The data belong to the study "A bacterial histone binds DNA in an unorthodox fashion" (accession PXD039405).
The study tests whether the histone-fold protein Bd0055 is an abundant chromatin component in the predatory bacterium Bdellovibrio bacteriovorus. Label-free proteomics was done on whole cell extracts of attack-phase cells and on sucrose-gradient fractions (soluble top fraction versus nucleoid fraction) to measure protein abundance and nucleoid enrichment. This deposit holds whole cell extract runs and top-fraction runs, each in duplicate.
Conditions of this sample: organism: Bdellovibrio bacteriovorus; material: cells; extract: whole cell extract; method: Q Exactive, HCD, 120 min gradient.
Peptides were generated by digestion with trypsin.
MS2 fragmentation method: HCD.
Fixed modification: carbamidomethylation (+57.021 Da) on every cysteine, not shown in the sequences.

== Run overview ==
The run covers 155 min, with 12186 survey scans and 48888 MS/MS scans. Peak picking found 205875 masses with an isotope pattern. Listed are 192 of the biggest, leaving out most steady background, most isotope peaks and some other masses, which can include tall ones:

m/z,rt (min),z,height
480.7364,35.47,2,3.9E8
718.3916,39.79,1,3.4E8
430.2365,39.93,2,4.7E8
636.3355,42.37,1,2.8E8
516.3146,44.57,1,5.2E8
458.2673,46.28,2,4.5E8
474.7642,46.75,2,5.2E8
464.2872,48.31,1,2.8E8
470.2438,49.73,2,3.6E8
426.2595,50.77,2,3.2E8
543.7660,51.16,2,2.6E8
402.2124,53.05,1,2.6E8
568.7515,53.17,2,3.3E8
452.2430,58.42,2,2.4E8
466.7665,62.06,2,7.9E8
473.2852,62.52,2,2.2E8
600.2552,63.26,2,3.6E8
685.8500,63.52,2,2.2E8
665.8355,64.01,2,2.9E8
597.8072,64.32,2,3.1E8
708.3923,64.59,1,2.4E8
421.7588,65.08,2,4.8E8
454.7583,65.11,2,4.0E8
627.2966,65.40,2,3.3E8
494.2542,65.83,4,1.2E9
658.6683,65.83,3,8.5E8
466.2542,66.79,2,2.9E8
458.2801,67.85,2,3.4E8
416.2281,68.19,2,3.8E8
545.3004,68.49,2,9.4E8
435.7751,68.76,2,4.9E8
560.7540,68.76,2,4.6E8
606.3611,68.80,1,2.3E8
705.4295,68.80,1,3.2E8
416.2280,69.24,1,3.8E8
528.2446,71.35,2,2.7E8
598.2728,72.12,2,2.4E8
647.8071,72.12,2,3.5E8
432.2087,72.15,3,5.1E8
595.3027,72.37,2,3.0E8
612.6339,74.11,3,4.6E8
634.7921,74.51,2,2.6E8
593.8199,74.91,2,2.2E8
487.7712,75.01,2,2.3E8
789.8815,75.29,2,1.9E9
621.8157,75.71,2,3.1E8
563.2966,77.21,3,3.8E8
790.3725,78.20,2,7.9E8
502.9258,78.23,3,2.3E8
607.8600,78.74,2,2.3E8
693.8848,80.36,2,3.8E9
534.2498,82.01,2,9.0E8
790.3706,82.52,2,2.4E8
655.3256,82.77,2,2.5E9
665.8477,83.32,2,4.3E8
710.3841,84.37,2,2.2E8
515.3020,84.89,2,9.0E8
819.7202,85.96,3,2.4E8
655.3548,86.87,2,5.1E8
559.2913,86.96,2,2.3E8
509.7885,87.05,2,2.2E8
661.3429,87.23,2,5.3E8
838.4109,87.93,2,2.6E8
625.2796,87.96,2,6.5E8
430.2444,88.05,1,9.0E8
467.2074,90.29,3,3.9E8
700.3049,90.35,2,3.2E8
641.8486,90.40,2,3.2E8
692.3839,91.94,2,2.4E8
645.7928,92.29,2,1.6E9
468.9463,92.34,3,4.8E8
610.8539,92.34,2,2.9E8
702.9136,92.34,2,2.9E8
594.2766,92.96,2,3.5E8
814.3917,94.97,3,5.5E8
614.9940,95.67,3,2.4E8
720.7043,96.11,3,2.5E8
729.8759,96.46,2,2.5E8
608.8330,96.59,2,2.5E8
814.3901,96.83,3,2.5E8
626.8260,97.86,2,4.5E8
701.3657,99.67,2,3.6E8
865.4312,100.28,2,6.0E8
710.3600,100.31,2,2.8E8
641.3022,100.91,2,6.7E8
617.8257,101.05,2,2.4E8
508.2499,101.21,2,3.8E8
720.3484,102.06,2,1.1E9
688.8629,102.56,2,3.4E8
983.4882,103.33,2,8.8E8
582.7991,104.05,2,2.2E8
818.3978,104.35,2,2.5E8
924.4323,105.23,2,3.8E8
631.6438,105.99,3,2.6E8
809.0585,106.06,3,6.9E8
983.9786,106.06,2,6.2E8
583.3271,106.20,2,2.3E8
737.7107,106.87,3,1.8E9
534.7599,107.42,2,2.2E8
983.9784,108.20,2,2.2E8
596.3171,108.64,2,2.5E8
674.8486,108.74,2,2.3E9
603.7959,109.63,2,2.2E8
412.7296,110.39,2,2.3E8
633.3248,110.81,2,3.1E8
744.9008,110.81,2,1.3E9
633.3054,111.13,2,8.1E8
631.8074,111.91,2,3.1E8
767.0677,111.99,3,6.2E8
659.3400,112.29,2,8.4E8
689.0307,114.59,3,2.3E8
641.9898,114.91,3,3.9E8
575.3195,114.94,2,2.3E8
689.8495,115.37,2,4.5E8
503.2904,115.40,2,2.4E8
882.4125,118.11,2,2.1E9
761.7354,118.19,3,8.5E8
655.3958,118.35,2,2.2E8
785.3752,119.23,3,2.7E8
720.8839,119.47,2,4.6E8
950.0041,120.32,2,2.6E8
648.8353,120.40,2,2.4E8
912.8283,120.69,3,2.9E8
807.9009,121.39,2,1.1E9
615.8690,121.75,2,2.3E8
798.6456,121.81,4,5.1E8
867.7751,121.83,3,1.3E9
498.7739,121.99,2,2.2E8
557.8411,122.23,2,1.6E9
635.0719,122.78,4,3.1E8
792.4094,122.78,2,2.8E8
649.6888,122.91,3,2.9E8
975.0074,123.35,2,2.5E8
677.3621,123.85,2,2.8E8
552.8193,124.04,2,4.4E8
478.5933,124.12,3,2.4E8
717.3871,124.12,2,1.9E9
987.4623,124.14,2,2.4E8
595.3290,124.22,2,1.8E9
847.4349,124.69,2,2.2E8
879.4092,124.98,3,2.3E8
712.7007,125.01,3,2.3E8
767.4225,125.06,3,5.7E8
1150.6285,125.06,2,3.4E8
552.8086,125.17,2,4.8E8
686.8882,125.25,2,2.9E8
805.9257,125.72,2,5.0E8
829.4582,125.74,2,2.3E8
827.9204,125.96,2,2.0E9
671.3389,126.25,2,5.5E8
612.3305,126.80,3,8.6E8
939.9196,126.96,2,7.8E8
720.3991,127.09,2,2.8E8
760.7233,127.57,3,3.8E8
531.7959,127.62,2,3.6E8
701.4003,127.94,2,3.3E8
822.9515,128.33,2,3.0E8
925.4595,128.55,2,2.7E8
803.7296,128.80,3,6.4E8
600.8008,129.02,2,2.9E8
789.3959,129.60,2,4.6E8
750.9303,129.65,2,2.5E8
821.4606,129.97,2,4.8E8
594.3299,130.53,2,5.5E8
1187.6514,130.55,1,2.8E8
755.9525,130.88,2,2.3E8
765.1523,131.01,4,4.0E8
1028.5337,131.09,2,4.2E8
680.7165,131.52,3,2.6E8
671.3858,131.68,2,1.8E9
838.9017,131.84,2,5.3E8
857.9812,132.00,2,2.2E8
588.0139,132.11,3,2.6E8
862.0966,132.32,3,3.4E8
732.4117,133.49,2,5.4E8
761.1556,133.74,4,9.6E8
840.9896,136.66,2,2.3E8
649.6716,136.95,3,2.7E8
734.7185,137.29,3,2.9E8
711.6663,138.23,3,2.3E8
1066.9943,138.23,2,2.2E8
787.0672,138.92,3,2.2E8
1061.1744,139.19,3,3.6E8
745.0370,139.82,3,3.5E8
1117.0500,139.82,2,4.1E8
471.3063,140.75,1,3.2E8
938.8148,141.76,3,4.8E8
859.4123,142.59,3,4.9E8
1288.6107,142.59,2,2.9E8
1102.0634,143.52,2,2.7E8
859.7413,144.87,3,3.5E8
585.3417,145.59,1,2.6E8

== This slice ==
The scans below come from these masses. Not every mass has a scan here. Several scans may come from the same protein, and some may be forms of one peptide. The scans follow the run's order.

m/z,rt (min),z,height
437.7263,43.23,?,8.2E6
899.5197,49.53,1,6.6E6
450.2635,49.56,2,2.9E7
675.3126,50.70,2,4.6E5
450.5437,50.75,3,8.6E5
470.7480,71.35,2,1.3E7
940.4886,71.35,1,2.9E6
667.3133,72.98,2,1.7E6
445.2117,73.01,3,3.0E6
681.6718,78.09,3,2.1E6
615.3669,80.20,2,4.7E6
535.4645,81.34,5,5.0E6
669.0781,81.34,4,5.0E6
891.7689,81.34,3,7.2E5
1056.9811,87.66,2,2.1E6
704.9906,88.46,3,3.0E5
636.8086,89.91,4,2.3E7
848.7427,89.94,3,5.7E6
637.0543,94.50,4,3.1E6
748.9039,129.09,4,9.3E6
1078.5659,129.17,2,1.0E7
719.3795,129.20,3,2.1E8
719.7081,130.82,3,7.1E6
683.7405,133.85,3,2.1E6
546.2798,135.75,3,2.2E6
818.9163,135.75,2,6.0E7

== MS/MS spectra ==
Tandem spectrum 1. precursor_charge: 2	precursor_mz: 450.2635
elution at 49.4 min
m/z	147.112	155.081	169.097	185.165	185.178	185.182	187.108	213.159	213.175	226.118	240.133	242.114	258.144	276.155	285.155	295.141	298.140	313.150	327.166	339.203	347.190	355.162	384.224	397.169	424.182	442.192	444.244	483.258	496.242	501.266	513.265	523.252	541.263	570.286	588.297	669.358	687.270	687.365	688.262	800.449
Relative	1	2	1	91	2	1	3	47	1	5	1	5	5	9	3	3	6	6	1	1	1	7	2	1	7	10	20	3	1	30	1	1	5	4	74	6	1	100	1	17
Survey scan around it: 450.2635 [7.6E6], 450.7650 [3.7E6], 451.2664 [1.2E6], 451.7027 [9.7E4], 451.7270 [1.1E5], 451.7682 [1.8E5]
Top hit: VLVSGPAEK (prob. 99%)
From: Glyceraldehyde-3-phosphate dehydrogenase (gapdh, Q6MP20)
Fragment ions: 147.112 y1+ +K; 276.155 y2+ +E; 347.190 y3+ +A; 444.244 y4+ +P; 501.266 y5+ +G; 588.297 y6+ +S; 687.365 y7+ +V; 800.449 y8+ +L; 213.159 b2+ +VL; 258.144 y2-H2O+; 483.258 y5-H2O+; 570.286 y6-H2O+; 669.358 y7-H2O+; 185.165 a2+; 155.081 internal-GP; 169.097 internal-PA; 187.108 internal-VS; 226.118 internal-GPA; 242.114 internal-SGP; 298.140 internal-PAE; 313.150 internal-SGPA; 355.162 internal-GPAE

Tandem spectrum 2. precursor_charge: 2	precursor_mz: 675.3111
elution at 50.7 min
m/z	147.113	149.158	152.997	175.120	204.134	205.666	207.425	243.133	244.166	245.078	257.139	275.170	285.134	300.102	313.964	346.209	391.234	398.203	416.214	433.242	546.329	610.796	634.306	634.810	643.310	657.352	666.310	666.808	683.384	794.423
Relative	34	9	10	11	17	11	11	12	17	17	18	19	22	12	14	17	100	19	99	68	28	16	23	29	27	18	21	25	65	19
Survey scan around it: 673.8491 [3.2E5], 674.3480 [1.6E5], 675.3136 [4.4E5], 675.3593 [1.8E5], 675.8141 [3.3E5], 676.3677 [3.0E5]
Top hit: EDFM[Oxidation]QHISAGAK (prob. 99%)
From: Glyceraldehyde-3-phosphate dehydrogenase (gapdh, Q6MP20)
Fragment ions: 147.113 y1+ +K; 275.170 y3+ +GA; 346.209 y4+ +A; 433.242 y5+ +S; 546.329 y6+ +I; 683.384 y7+ +H; 610.796 y11++; 245.078 b2+ +ED; 416.214 y5-NH3+; 794.423 y8-NH3+; 643.310 parent-CH4SO++; 666.310 parent-H2O++; 666.808 parent-NH3++

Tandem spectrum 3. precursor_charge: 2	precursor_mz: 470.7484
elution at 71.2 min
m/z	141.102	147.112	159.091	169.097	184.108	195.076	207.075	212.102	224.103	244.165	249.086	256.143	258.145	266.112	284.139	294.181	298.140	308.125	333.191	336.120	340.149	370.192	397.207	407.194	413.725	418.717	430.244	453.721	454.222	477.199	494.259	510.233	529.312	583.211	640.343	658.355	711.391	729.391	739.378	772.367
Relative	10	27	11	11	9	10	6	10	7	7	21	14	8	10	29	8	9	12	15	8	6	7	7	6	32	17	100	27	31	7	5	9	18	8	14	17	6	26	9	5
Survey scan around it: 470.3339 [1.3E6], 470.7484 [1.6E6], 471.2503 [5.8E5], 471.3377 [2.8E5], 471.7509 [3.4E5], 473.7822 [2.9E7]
Top hit: NPAEVPWK (prob. 99%)
From: Glyceraldehyde-3-phosphate dehydrogenase (gapdh, Q6MP20)
Fragment ions: 147.112 y1+ +K; 333.191 y2+ +W; 430.244 y3+ +P; 529.312 y4+ +V; 658.355 y5+ +E; 729.391 y6+ +A; 413.725 y7++ +P; 212.102 b2+ +NP; 640.343 y5-H2O+; 195.076 b2-NH3+; 266.112 b3-NH3+; 184.108 a2+; 141.102 internal-PA-CO; 169.097 internal-PA; 256.143 internal-PW-CO; 284.139 internal-PW; 298.140 internal-PAE; 397.207 internal-PAEV; 494.259 internal-PAEVP; 159.091 immonium W

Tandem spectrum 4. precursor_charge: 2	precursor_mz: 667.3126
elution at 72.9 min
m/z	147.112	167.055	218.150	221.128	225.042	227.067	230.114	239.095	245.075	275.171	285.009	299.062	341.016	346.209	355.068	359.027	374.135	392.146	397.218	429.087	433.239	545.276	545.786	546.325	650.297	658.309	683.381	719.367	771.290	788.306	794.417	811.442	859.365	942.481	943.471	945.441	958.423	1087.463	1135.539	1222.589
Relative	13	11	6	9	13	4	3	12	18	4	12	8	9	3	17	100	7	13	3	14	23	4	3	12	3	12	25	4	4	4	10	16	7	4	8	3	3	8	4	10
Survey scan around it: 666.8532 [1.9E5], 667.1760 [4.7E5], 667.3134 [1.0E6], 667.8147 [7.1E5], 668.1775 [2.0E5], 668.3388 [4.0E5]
Against scan 2, the neutral mass is about 16.00 Da lighter. Recurring here: scan 2's b2+, y1+, y3+, y4+, y5+, y6+ and y7+.
Top hit: EDFMQHISAGAK (prob. 99%)
From: Glyceraldehyde-3-phosphate dehydrogenase (gapdh, Q6MP20)
Fragment ions: 147.112 y1+ +K; 218.150 y2+ +A; 275.171 y3+ +G; 346.209 y4+ +A; 433.239 y5+ +S; 546.325 y6+ +I; 683.381 y7+ +H; 811.442 y8+ +Q; 942.481 y9+ +M; 545.276 y10++ +F; 245.075 b2+ +ED; 392.146 b3+ +F; 788.306 b6+ +MQH; 794.417 y8-NH3+; 397.218 y8-H2O++; 227.067 b2-H2O+; 374.135 b3-H2O+; 658.309 parent-H2O++

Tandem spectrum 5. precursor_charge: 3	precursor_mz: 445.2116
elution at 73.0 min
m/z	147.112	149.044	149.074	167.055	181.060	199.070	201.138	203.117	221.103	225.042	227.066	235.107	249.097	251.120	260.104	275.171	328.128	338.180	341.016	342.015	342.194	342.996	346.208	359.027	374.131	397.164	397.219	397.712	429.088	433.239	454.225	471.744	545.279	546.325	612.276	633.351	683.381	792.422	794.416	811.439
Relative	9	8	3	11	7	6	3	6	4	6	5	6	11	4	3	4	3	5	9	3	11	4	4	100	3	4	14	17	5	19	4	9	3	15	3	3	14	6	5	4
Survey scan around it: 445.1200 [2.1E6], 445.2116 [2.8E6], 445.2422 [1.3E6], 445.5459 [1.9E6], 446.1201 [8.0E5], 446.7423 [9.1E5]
Same neutral mass as scan 4, at another charge and at about the same time. Shared peaks include scan 4's y1+, y3+, y4+, y5+, y6+, y7+, y8+ and y10++.
Top hit: EDFMQHISAGAK (prob. 99%)
From: Glyceraldehyde-3-phosphate dehydrogenase (gapdh, Q6MP20)
Fragment ions: 147.112 y1+ +K; 275.171 y3+ +GA; 346.208 y4+ +A; 433.239 y5+ +S; 546.325 y6+ +I; 683.381 y7+ +H; 342.194 y7++; 811.439 y8+ +Q; 471.744 y9++ +M; 545.279 y10++ +F; 794.416 y8-NH3+; 397.219 y8-H2O++; 397.712 y8-NH3++; 227.066 b2-H2O+; 374.131 b3-H2O+; 338.180 internal-HIS; 397.164 internal-MQH

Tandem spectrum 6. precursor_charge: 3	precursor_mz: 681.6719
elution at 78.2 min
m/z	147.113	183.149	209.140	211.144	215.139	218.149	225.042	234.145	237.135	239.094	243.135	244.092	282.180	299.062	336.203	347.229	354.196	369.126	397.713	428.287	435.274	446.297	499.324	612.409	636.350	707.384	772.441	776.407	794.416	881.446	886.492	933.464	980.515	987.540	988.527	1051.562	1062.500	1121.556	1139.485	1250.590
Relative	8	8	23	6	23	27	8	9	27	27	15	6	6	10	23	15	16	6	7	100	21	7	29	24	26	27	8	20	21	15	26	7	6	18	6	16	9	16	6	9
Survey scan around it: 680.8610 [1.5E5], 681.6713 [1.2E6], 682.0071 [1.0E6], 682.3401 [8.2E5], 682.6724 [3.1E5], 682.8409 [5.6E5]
Top hit: HVVVSNASCTTN[Deamidated]CLAPLAK (prob. 80%) or HVVVSNASCTTNCLAPLAK as its M+1 isotope (prob. 10%)
From: Glyceraldehyde-3-phosphate dehydrogenase (gapdh, Q6MP20)
Fragment ions (first sequence): 147.113 y1+ +K; 218.149 y2+ +A; 428.287 y4+ +PL; 499.324 y5+ +A; 612.409 y6+ +L; 772.441 y7+ +C; 237.135 b2+ +HV; 336.203 b3+ +V; 435.274 b4+ +V; 636.350 b6+ +SN; 707.384 b7+ +A; 354.196 b7++; 794.416 b8+ +S; 397.713 b8++; 776.407 b8-H2O+; 209.140 a2+; 183.149 internal-PL-CO; 211.144 internal-PL; 282.180 internal-LAP

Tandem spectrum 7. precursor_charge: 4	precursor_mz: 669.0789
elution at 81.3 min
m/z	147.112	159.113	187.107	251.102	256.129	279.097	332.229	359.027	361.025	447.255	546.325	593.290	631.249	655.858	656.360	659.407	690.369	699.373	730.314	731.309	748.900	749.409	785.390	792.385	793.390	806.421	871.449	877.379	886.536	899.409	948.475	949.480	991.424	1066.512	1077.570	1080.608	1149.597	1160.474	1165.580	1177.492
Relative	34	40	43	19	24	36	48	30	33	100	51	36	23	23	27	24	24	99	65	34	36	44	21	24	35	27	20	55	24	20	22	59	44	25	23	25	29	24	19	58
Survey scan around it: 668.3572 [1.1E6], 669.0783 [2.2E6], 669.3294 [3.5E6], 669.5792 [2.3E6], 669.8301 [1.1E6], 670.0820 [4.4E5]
Top hit: YDSAHGVFNADVSTEGHNLIVN[Deamidated]GKK (prob. 98%)
From: Glyceraldehyde-3-phosphate dehydrogenase (gapdh, Q6MP20)
Fragment ions: 147.112 y1+ +K; 332.229 y3+ +GK; 447.255 y4+ +N[Deamidated]; 546.325 y5+ +V; 659.407 y6+ +I; 886.536 y8+ +NL; 1080.608 y10+ +GH; 655.858 y12++ +TE; 699.373 y13++ +S; 748.900 y14++ +V; 806.421 y15++ +D; 279.097 b2+ +YD; 631.249 b6+; 730.314 b7+ +V; 877.379 b8+ +F; 991.424 b9+ +N; 1177.492 b11+ +AD; 690.369 y13-H2O++; 1160.474 b11-NH3+; 251.102 a2+; 159.113 internal-VS-CO; 187.107 internal-VS; 656.360 y12++ isotope

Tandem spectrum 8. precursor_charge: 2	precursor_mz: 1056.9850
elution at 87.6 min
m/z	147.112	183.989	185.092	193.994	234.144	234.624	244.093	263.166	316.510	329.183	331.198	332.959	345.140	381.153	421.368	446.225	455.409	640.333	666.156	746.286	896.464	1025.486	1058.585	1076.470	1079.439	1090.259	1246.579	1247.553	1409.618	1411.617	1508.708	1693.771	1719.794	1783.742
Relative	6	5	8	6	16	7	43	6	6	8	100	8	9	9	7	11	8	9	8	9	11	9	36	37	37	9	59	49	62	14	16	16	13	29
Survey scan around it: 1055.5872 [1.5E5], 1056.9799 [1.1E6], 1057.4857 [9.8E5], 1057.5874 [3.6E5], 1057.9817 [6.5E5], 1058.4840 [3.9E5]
Top hit: GADITM[Oxidation]VYGINHESYDPSK (prob. 50%) or GADLTM[Oxidation]VYGINHESYDPSK (prob. 50%)
From: Glyceraldehyde-3-phosphate dehydrogenase (gapdh, Q6MP20)
Fragment ions (first sequence): 147.112 y1+ +K; 234.144 y2+ +S; 331.198 y3+ +P; 446.225 y4+ +D; 1076.470 y9+; 1246.579 y11+ +GI; 1409.618 y12+ +Y; 1508.708 y13+ +V; 244.093 b3+ +GAD; 640.333 b7-CH4SO+; 185.092 internal-PS; 381.153 internal-NHE

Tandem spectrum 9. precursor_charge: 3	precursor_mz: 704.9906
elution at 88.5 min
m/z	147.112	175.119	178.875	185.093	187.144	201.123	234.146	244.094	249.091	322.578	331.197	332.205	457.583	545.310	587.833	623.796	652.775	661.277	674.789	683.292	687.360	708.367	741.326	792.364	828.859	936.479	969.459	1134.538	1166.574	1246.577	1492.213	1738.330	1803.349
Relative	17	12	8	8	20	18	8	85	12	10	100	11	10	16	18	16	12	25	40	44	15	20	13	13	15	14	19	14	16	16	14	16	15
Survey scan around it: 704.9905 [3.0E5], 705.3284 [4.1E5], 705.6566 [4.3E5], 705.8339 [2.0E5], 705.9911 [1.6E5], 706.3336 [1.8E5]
Top hit: GADITM[Oxidation]VYGINHESYDPSK (prob. 45%) or GADLTM[Oxidation]VYGINHESYDPSK (prob. 45%)
From: Glyceraldehyde-3-phosphate dehydrogenase (gapdh, Q6MP20)
Fragment ions (first sequence): 147.112 y1+ +K; 234.146 y2+ +S; 331.197 y3+ +P; 1246.577 y11+; 623.796 y11++; 244.094 b3+ +GAD

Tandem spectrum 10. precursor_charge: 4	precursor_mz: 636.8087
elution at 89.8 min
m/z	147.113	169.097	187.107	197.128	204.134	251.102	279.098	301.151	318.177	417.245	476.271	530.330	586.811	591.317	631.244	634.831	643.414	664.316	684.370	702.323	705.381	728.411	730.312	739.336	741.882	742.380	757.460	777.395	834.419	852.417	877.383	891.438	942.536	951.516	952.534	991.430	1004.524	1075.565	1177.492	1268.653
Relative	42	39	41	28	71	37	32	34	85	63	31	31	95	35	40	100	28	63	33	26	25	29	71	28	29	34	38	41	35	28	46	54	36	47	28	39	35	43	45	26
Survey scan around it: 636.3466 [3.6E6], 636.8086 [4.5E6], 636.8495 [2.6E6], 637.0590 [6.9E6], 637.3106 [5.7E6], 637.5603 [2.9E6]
Relative to scan 7, this peptide measures about 129.08 Da lighter. The peaks in common include scan 7's b2+, b6+, b7+, b8+, b9+, b11+ and y1+. Moved by the same mass, divided by the ion's charge: scan 7's y4+ to 318.177 (y3+ here), y5+ to 417.245 (y4+ here), y6+ to 530.330 (y5+ here), y8+ to 757.460 (y7+ here), y12++ to 591.317 (y11++ here).
Top hit: YDSAHGVFNADVSTEGHNLIVNGK (prob. 99%)
From: Glyceraldehyde-3-phosphate dehydrogenase (gapdh, Q6MP20)
Fragment ions: 147.113 y1+ +K; 204.134 y2+ +G; 318.177 y3+ +N; 417.245 y4+ +V; 530.330 y5+ +I; 643.414 y6+ +L; 757.460 y7+ +N; 476.271 y9++ +GH; 591.317 y11++ +TE; 1268.653 y12+ +S; 634.831 y12++; 684.370 y13++ +V; 741.882 y14++ +D; 777.395 y15++ +A; 834.419 y16++ +N; 279.098 b2+ +YD; 631.244 b6+; 730.312 b7+ +V; 877.383 b8+ +F; 991.430 b9+ +N; 1177.492 b11+ +AD; 187.107 y2-NH3+; 301.151 y3-NH3+; 251.102 a2+; 702.323 a7+; 742.380 y14++ isotope

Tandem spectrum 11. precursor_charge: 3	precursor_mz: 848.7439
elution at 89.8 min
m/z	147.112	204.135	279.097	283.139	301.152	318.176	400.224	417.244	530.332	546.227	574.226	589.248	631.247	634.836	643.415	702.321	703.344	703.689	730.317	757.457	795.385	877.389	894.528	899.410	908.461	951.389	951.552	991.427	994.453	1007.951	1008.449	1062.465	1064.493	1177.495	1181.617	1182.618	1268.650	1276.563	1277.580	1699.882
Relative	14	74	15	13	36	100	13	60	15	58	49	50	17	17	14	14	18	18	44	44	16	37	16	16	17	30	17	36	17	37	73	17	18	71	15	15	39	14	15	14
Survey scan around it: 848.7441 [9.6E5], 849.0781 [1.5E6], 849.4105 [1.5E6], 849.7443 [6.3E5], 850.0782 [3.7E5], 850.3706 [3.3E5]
The same neutral mass as scan 10, in a different charge state and at about the same time. The peaks in common include scan 10's y2+, y3+, y4+, y5+, y6+, y7+, y12+ and y12++.
Top hit: YDSAHGVFNADVSTEGHNLIVNGK (prob. 99%)
From: Glyceraldehyde-3-phosphate dehydrogenase (gapdh, Q6MP20)
Fragment ions: 147.112 y1+ +K; 204.135 y2+ +G; 318.176 y3+ +N; 417.244 y4+ +V; 530.332 y5+ +I; 643.415 y6+ +L; 757.457 y7+ +N; 894.528 y8+ +H; 951.552 y9+ +G; 1181.617 y11+ +TE; 1268.650 y12+ +S; 634.836 y12++; 279.097 b2+ +YD; 574.226 b5+ +SAH; 631.247 b6+ +G; 730.317 b7+ +V; 877.389 b8+ +F; 991.427 b9+ +N; 1062.465 b10+ +A; 1177.495 b11+ +D; 589.248 b11++; 1276.563 b12+ +V; 951.389 b18++; 1007.951 b19++ +L; 1064.493 b20++ +I; 301.152 y3-NH3+; 400.224 y4-NH3+; 546.227 a5+; 702.321 a7+; 1008.449 b19++ isotope; 1182.618 y11+ isotope

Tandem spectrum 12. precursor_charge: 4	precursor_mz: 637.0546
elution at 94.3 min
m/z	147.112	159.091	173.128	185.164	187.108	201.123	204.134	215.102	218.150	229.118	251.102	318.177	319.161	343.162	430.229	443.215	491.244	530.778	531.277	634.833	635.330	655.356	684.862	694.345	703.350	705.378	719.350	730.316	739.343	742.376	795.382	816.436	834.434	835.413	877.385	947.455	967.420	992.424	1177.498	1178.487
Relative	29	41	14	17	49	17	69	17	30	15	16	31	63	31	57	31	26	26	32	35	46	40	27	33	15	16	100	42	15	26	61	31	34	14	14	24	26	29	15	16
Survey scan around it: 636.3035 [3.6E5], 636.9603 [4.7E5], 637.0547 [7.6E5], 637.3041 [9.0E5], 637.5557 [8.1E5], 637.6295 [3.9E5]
Against scan 11, the neutral mass is about 0.98 Da heavier. The peaks in common include scan 11's b7+, b8+, b11+, y1+ and y2+. Shifted by that mass, divided by the ion's charge: that scan's y3+ to 319.161, y12++ to 635.330.
Top hit: YDSAHGVFNADVSTEGHNLIVN[Deamidated]GK (prob. 80%) or anything else (prob. 20%)
From: Glyceraldehyde-3-phosphate dehydrogenase (gapdh, Q6MP20), if the peptide is right
Fragment ions: 147.112 y1+ +K; 204.134 y2+ +G; 319.161 y3+ +N[Deamidated]; 318.177 y9+++; 635.330 y12++ +STE; 684.862 y13++ +V; 742.376 y14++ +D; 730.316 b7+; 877.385 b8+ +F; 1177.498 b11+ +NAD; 187.108 y2-NH3+; 251.102 a2+

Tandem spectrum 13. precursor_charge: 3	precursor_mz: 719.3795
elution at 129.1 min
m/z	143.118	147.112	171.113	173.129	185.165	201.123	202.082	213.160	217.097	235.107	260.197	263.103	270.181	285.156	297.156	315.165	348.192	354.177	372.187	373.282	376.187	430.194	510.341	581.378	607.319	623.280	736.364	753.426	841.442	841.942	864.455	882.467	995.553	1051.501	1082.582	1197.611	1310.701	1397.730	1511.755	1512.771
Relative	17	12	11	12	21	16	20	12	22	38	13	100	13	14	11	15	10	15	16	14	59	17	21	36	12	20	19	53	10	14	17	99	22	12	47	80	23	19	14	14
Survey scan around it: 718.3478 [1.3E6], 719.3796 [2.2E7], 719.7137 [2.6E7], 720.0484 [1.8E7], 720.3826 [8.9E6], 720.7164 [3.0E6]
Top hit: FDIVGINSLDSIEGDAHLLK (prob. 99%)
From: Glyceraldehyde-3-phosphate dehydrogenase (gapdh, Q6MP20)
Fragment ions: 147.112 y1+ +K; 260.197 y2+ +L; 373.282 y3+ +L; 510.341 y4+ +H; 581.378 y5+ +A; 753.426 y7+ +GD; 882.467 y8+ +E; 995.553 y9+ +I; 1082.582 y10+ +S; 1197.611 y11+ +D; 1310.701 y12+ +L; 1397.730 y13+ +S; 841.442 y16++ +GIN; 263.103 b2+ +FD; 376.187 b3+ +I; 864.455 y8-H2O+; 235.107 a2+; 348.192 a3+; 143.118 internal-GI-CO; 171.113 internal-GI; 173.129 internal-SL-CO; 185.165 internal-IV-CO; 201.123 internal-SL; 202.082 internal-NS; 213.160 internal-IV; 270.181 internal-IVG; 285.156 internal-GIN; 297.156 internal-INS-H2O; 315.165 internal-INS; 372.187 internal-GINS; 430.194 internal-NSLD; 841.942 y16++ isotope

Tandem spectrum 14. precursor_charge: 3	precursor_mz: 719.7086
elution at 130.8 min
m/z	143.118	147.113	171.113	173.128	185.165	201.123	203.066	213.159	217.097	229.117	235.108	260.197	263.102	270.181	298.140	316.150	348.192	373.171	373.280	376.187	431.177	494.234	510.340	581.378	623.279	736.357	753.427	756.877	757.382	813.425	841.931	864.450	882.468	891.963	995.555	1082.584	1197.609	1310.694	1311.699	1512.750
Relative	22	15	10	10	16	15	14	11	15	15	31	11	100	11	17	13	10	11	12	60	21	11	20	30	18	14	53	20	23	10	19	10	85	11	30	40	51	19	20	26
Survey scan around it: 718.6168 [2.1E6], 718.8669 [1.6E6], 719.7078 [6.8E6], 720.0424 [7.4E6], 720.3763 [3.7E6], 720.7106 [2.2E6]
Compared with scan 13, the neutral mass is about 0.99 Da heavier. Shared peaks include that scan's y4+, y5+, y7+, y8+, y9+, y10+, y11+ and y12+. Moved by the same mass, divided by the ion's charge: scan 13's y16++ to 841.931.
Top hit: FDIVGIN[Deamidated]SLDSIEGDAHLLK (prob. 95%)
From: Glyceraldehyde-3-phosphate dehydrogenase (gapdh, Q6MP20)
Fragment ions: 147.113 y1+ +K; 260.197 y2+ +L; 373.280 y3+ +L; 510.340 y4+ +H; 581.378 y5+ +A; 753.427 y7+ +GD; 882.468 y8+ +E; 995.555 y9+ +I; 1082.584 y10+ +S; 1197.609 y11+ +D; 1310.694 y12+ +L; 1512.750 y14+ +N[Deamidated]S; 756.877 y14++; 813.425 y15++ +I; 841.931 y16++ +G; 263.102 b2+ +FD; 376.187 b3+ +I; 864.450 y8-H2O+; 235.108 a2+; 348.192 a3+; 143.118 internal-GI-CO; 171.113 internal-GI; 173.128 internal-SL-CO; 185.165 internal-IV-CO; 201.123 internal-SL; 203.066 internal-N[Deamidated]S; 213.159 internal-IV; 229.117 internal-DI; 270.181 internal-IVG; 298.140 internal-IN[Deamidated]S-H2O; 316.150 internal-IN[Deamidated]S; 373.171 internal-GIN[Deamidated]S; 431.177 internal-N[Deamidated]SLD; 757.382 y14++ isotope; 1311.699 y12+ isotope

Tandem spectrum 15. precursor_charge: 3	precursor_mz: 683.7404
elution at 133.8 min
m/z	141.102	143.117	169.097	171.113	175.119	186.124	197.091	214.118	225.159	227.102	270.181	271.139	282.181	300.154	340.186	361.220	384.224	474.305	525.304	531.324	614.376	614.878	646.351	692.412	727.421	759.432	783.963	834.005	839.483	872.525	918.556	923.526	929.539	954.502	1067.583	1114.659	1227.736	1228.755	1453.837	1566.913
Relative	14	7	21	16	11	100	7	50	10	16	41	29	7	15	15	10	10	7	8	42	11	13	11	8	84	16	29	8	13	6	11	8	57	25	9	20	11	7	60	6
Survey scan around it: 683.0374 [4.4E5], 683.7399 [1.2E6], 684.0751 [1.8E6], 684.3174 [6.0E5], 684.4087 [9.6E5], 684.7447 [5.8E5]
Top hit: NVGLVLPELKGRIDGISIR (prob. 90%)
From: a variant or close relative of Glyceraldehyde-3-phosphate dehydrogenase (gapdh, Q6MP20)
Fragment ions: 175.119 y1+ +R; 929.539 y8+; 1114.659 y10+ +KG; 1227.736 y11+ +L; 614.376 y11++; 1453.837 y13+ +PE; 727.421 y13++; 1566.913 y14+ +L; 783.963 y14++; 918.556 y17++ +GLV; 214.118 b2+ +NV; 271.139 b3+ +G; 384.224 b4+ +L; 197.091 b2-NH3+; 872.525 b17-H2O++; 186.124 a2+; 143.117 internal-GL-CO; 171.113 internal-GL; 227.102 internal-PE; 270.181 internal-VGL; 340.186 internal-LPE; 614.878 y11++ isotope

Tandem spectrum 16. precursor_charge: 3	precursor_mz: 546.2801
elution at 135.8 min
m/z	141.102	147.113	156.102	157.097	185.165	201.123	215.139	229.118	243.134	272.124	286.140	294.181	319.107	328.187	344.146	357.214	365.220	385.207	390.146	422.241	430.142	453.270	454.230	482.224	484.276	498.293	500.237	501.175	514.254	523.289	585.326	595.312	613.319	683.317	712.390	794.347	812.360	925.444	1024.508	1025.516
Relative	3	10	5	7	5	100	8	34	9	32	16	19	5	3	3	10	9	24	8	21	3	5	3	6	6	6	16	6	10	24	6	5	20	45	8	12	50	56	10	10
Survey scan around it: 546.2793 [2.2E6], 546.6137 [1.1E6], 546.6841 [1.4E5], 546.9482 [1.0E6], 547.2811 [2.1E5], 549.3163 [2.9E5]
Top hit: DLGVDLVLECTGAFK (prob. 99%)
From: Glyceraldehyde-3-phosphate dehydrogenase (gapdh, Q6MP20)
Fragment ions: 147.113 y1+ +K; 294.181 y2+ +F; 365.220 y3+ +A; 422.241 y4+ +G; 523.289 y5+ +T; 683.317 y6+ +C; 812.360 y7+ +E; 925.444 y8+ +L; 1024.508 y9+ +V; 229.118 b2+ +DL; 286.140 b3+ +G; 385.207 b4+ +V; 500.237 b5+ +D; 613.319 b6+ +L; 712.390 b7+ +V; 794.347 y7-H2O+; 482.224 b5-H2O+; 595.312 b6-H2O+; 201.123 a2+; 357.214 a4+; 585.326 a6+; 157.097 internal-GV; 215.139 internal-LE-CO; 243.134 internal-LE; 272.124 internal-GVD; 319.107 internal-CTG; 328.187 internal-VDL; 390.146 internal-CTGA; 1025.516 y9+ isotope

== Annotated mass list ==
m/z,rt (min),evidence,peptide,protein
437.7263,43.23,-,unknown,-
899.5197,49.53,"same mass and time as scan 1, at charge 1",VLVSGPAEK,gapdh
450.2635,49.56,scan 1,VLVSGPAEK,gapdh
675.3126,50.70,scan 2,EDFM[Oxidation]QHISAGAK,gapdh
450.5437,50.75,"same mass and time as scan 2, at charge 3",EDFM[Oxidation]QHISAGAK,gapdh
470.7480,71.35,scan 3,NPAEVPWK,gapdh
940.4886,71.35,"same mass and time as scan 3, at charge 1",NPAEVPWK,gapdh
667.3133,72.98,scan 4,EDFMQHISAGAK,gapdh
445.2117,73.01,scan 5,EDFMQHISAGAK,gapdh
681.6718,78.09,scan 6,HVVVSNASCTTN[Deamidated]CLAPLAK (uncertain),gapdh
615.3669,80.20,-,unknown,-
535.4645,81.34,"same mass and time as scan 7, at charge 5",YDSAHGVFNADVSTEGHNLIVN[Deamidated]GKK,gapdh
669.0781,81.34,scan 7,YDSAHGVFNADVSTEGHNLIVN[Deamidated]GKK,gapdh
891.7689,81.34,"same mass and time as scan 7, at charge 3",YDSAHGVFNADVSTEGHNLIVN[Deamidated]GKK,gapdh
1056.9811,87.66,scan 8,GADITM[Oxidation]VYGINHESYDPSK (I or L uncertain),gapdh
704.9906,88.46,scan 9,GADITM[Oxidation]VYGINHESYDPSK (I or L uncertain),gapdh
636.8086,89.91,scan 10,YDSAHGVFNADVSTEGHNLIVNGK,gapdh
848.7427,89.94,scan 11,YDSAHGVFNADVSTEGHNLIVNGK,gapdh
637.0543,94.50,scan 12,YDSAHGVFNADVSTEGHNLIVN[Deamidated]GK (uncertain),"gapdh, if the peptide is right"
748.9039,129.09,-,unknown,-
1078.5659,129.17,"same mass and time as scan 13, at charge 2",FDIVGINSLDSIEGDAHLLK,gapdh
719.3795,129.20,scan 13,FDIVGINSLDSIEGDAHLLK,gapdh
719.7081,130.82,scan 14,FDIVGIN[Deamidated]SLDSIEGDAHLLK,gapdh
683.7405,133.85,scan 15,NVGLVLPELKGRIDGISIR,a variant or close relative of gapdh
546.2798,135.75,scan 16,DLGVDLVLECTGAFK,gapdh
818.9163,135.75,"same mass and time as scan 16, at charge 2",DLGVDLVLECTGAFK,gapdh

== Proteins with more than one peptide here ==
- Scans 1, 2, 3, 4, 5, 6, 7, 8, 9, 10, 11, 13, 14, 15 and 16: 10 peptides of Glyceraldehyde-3-phosphate dehydrogenase (gapdh, Q6MP20) or of its close relatives. Scan 12 may belong here too.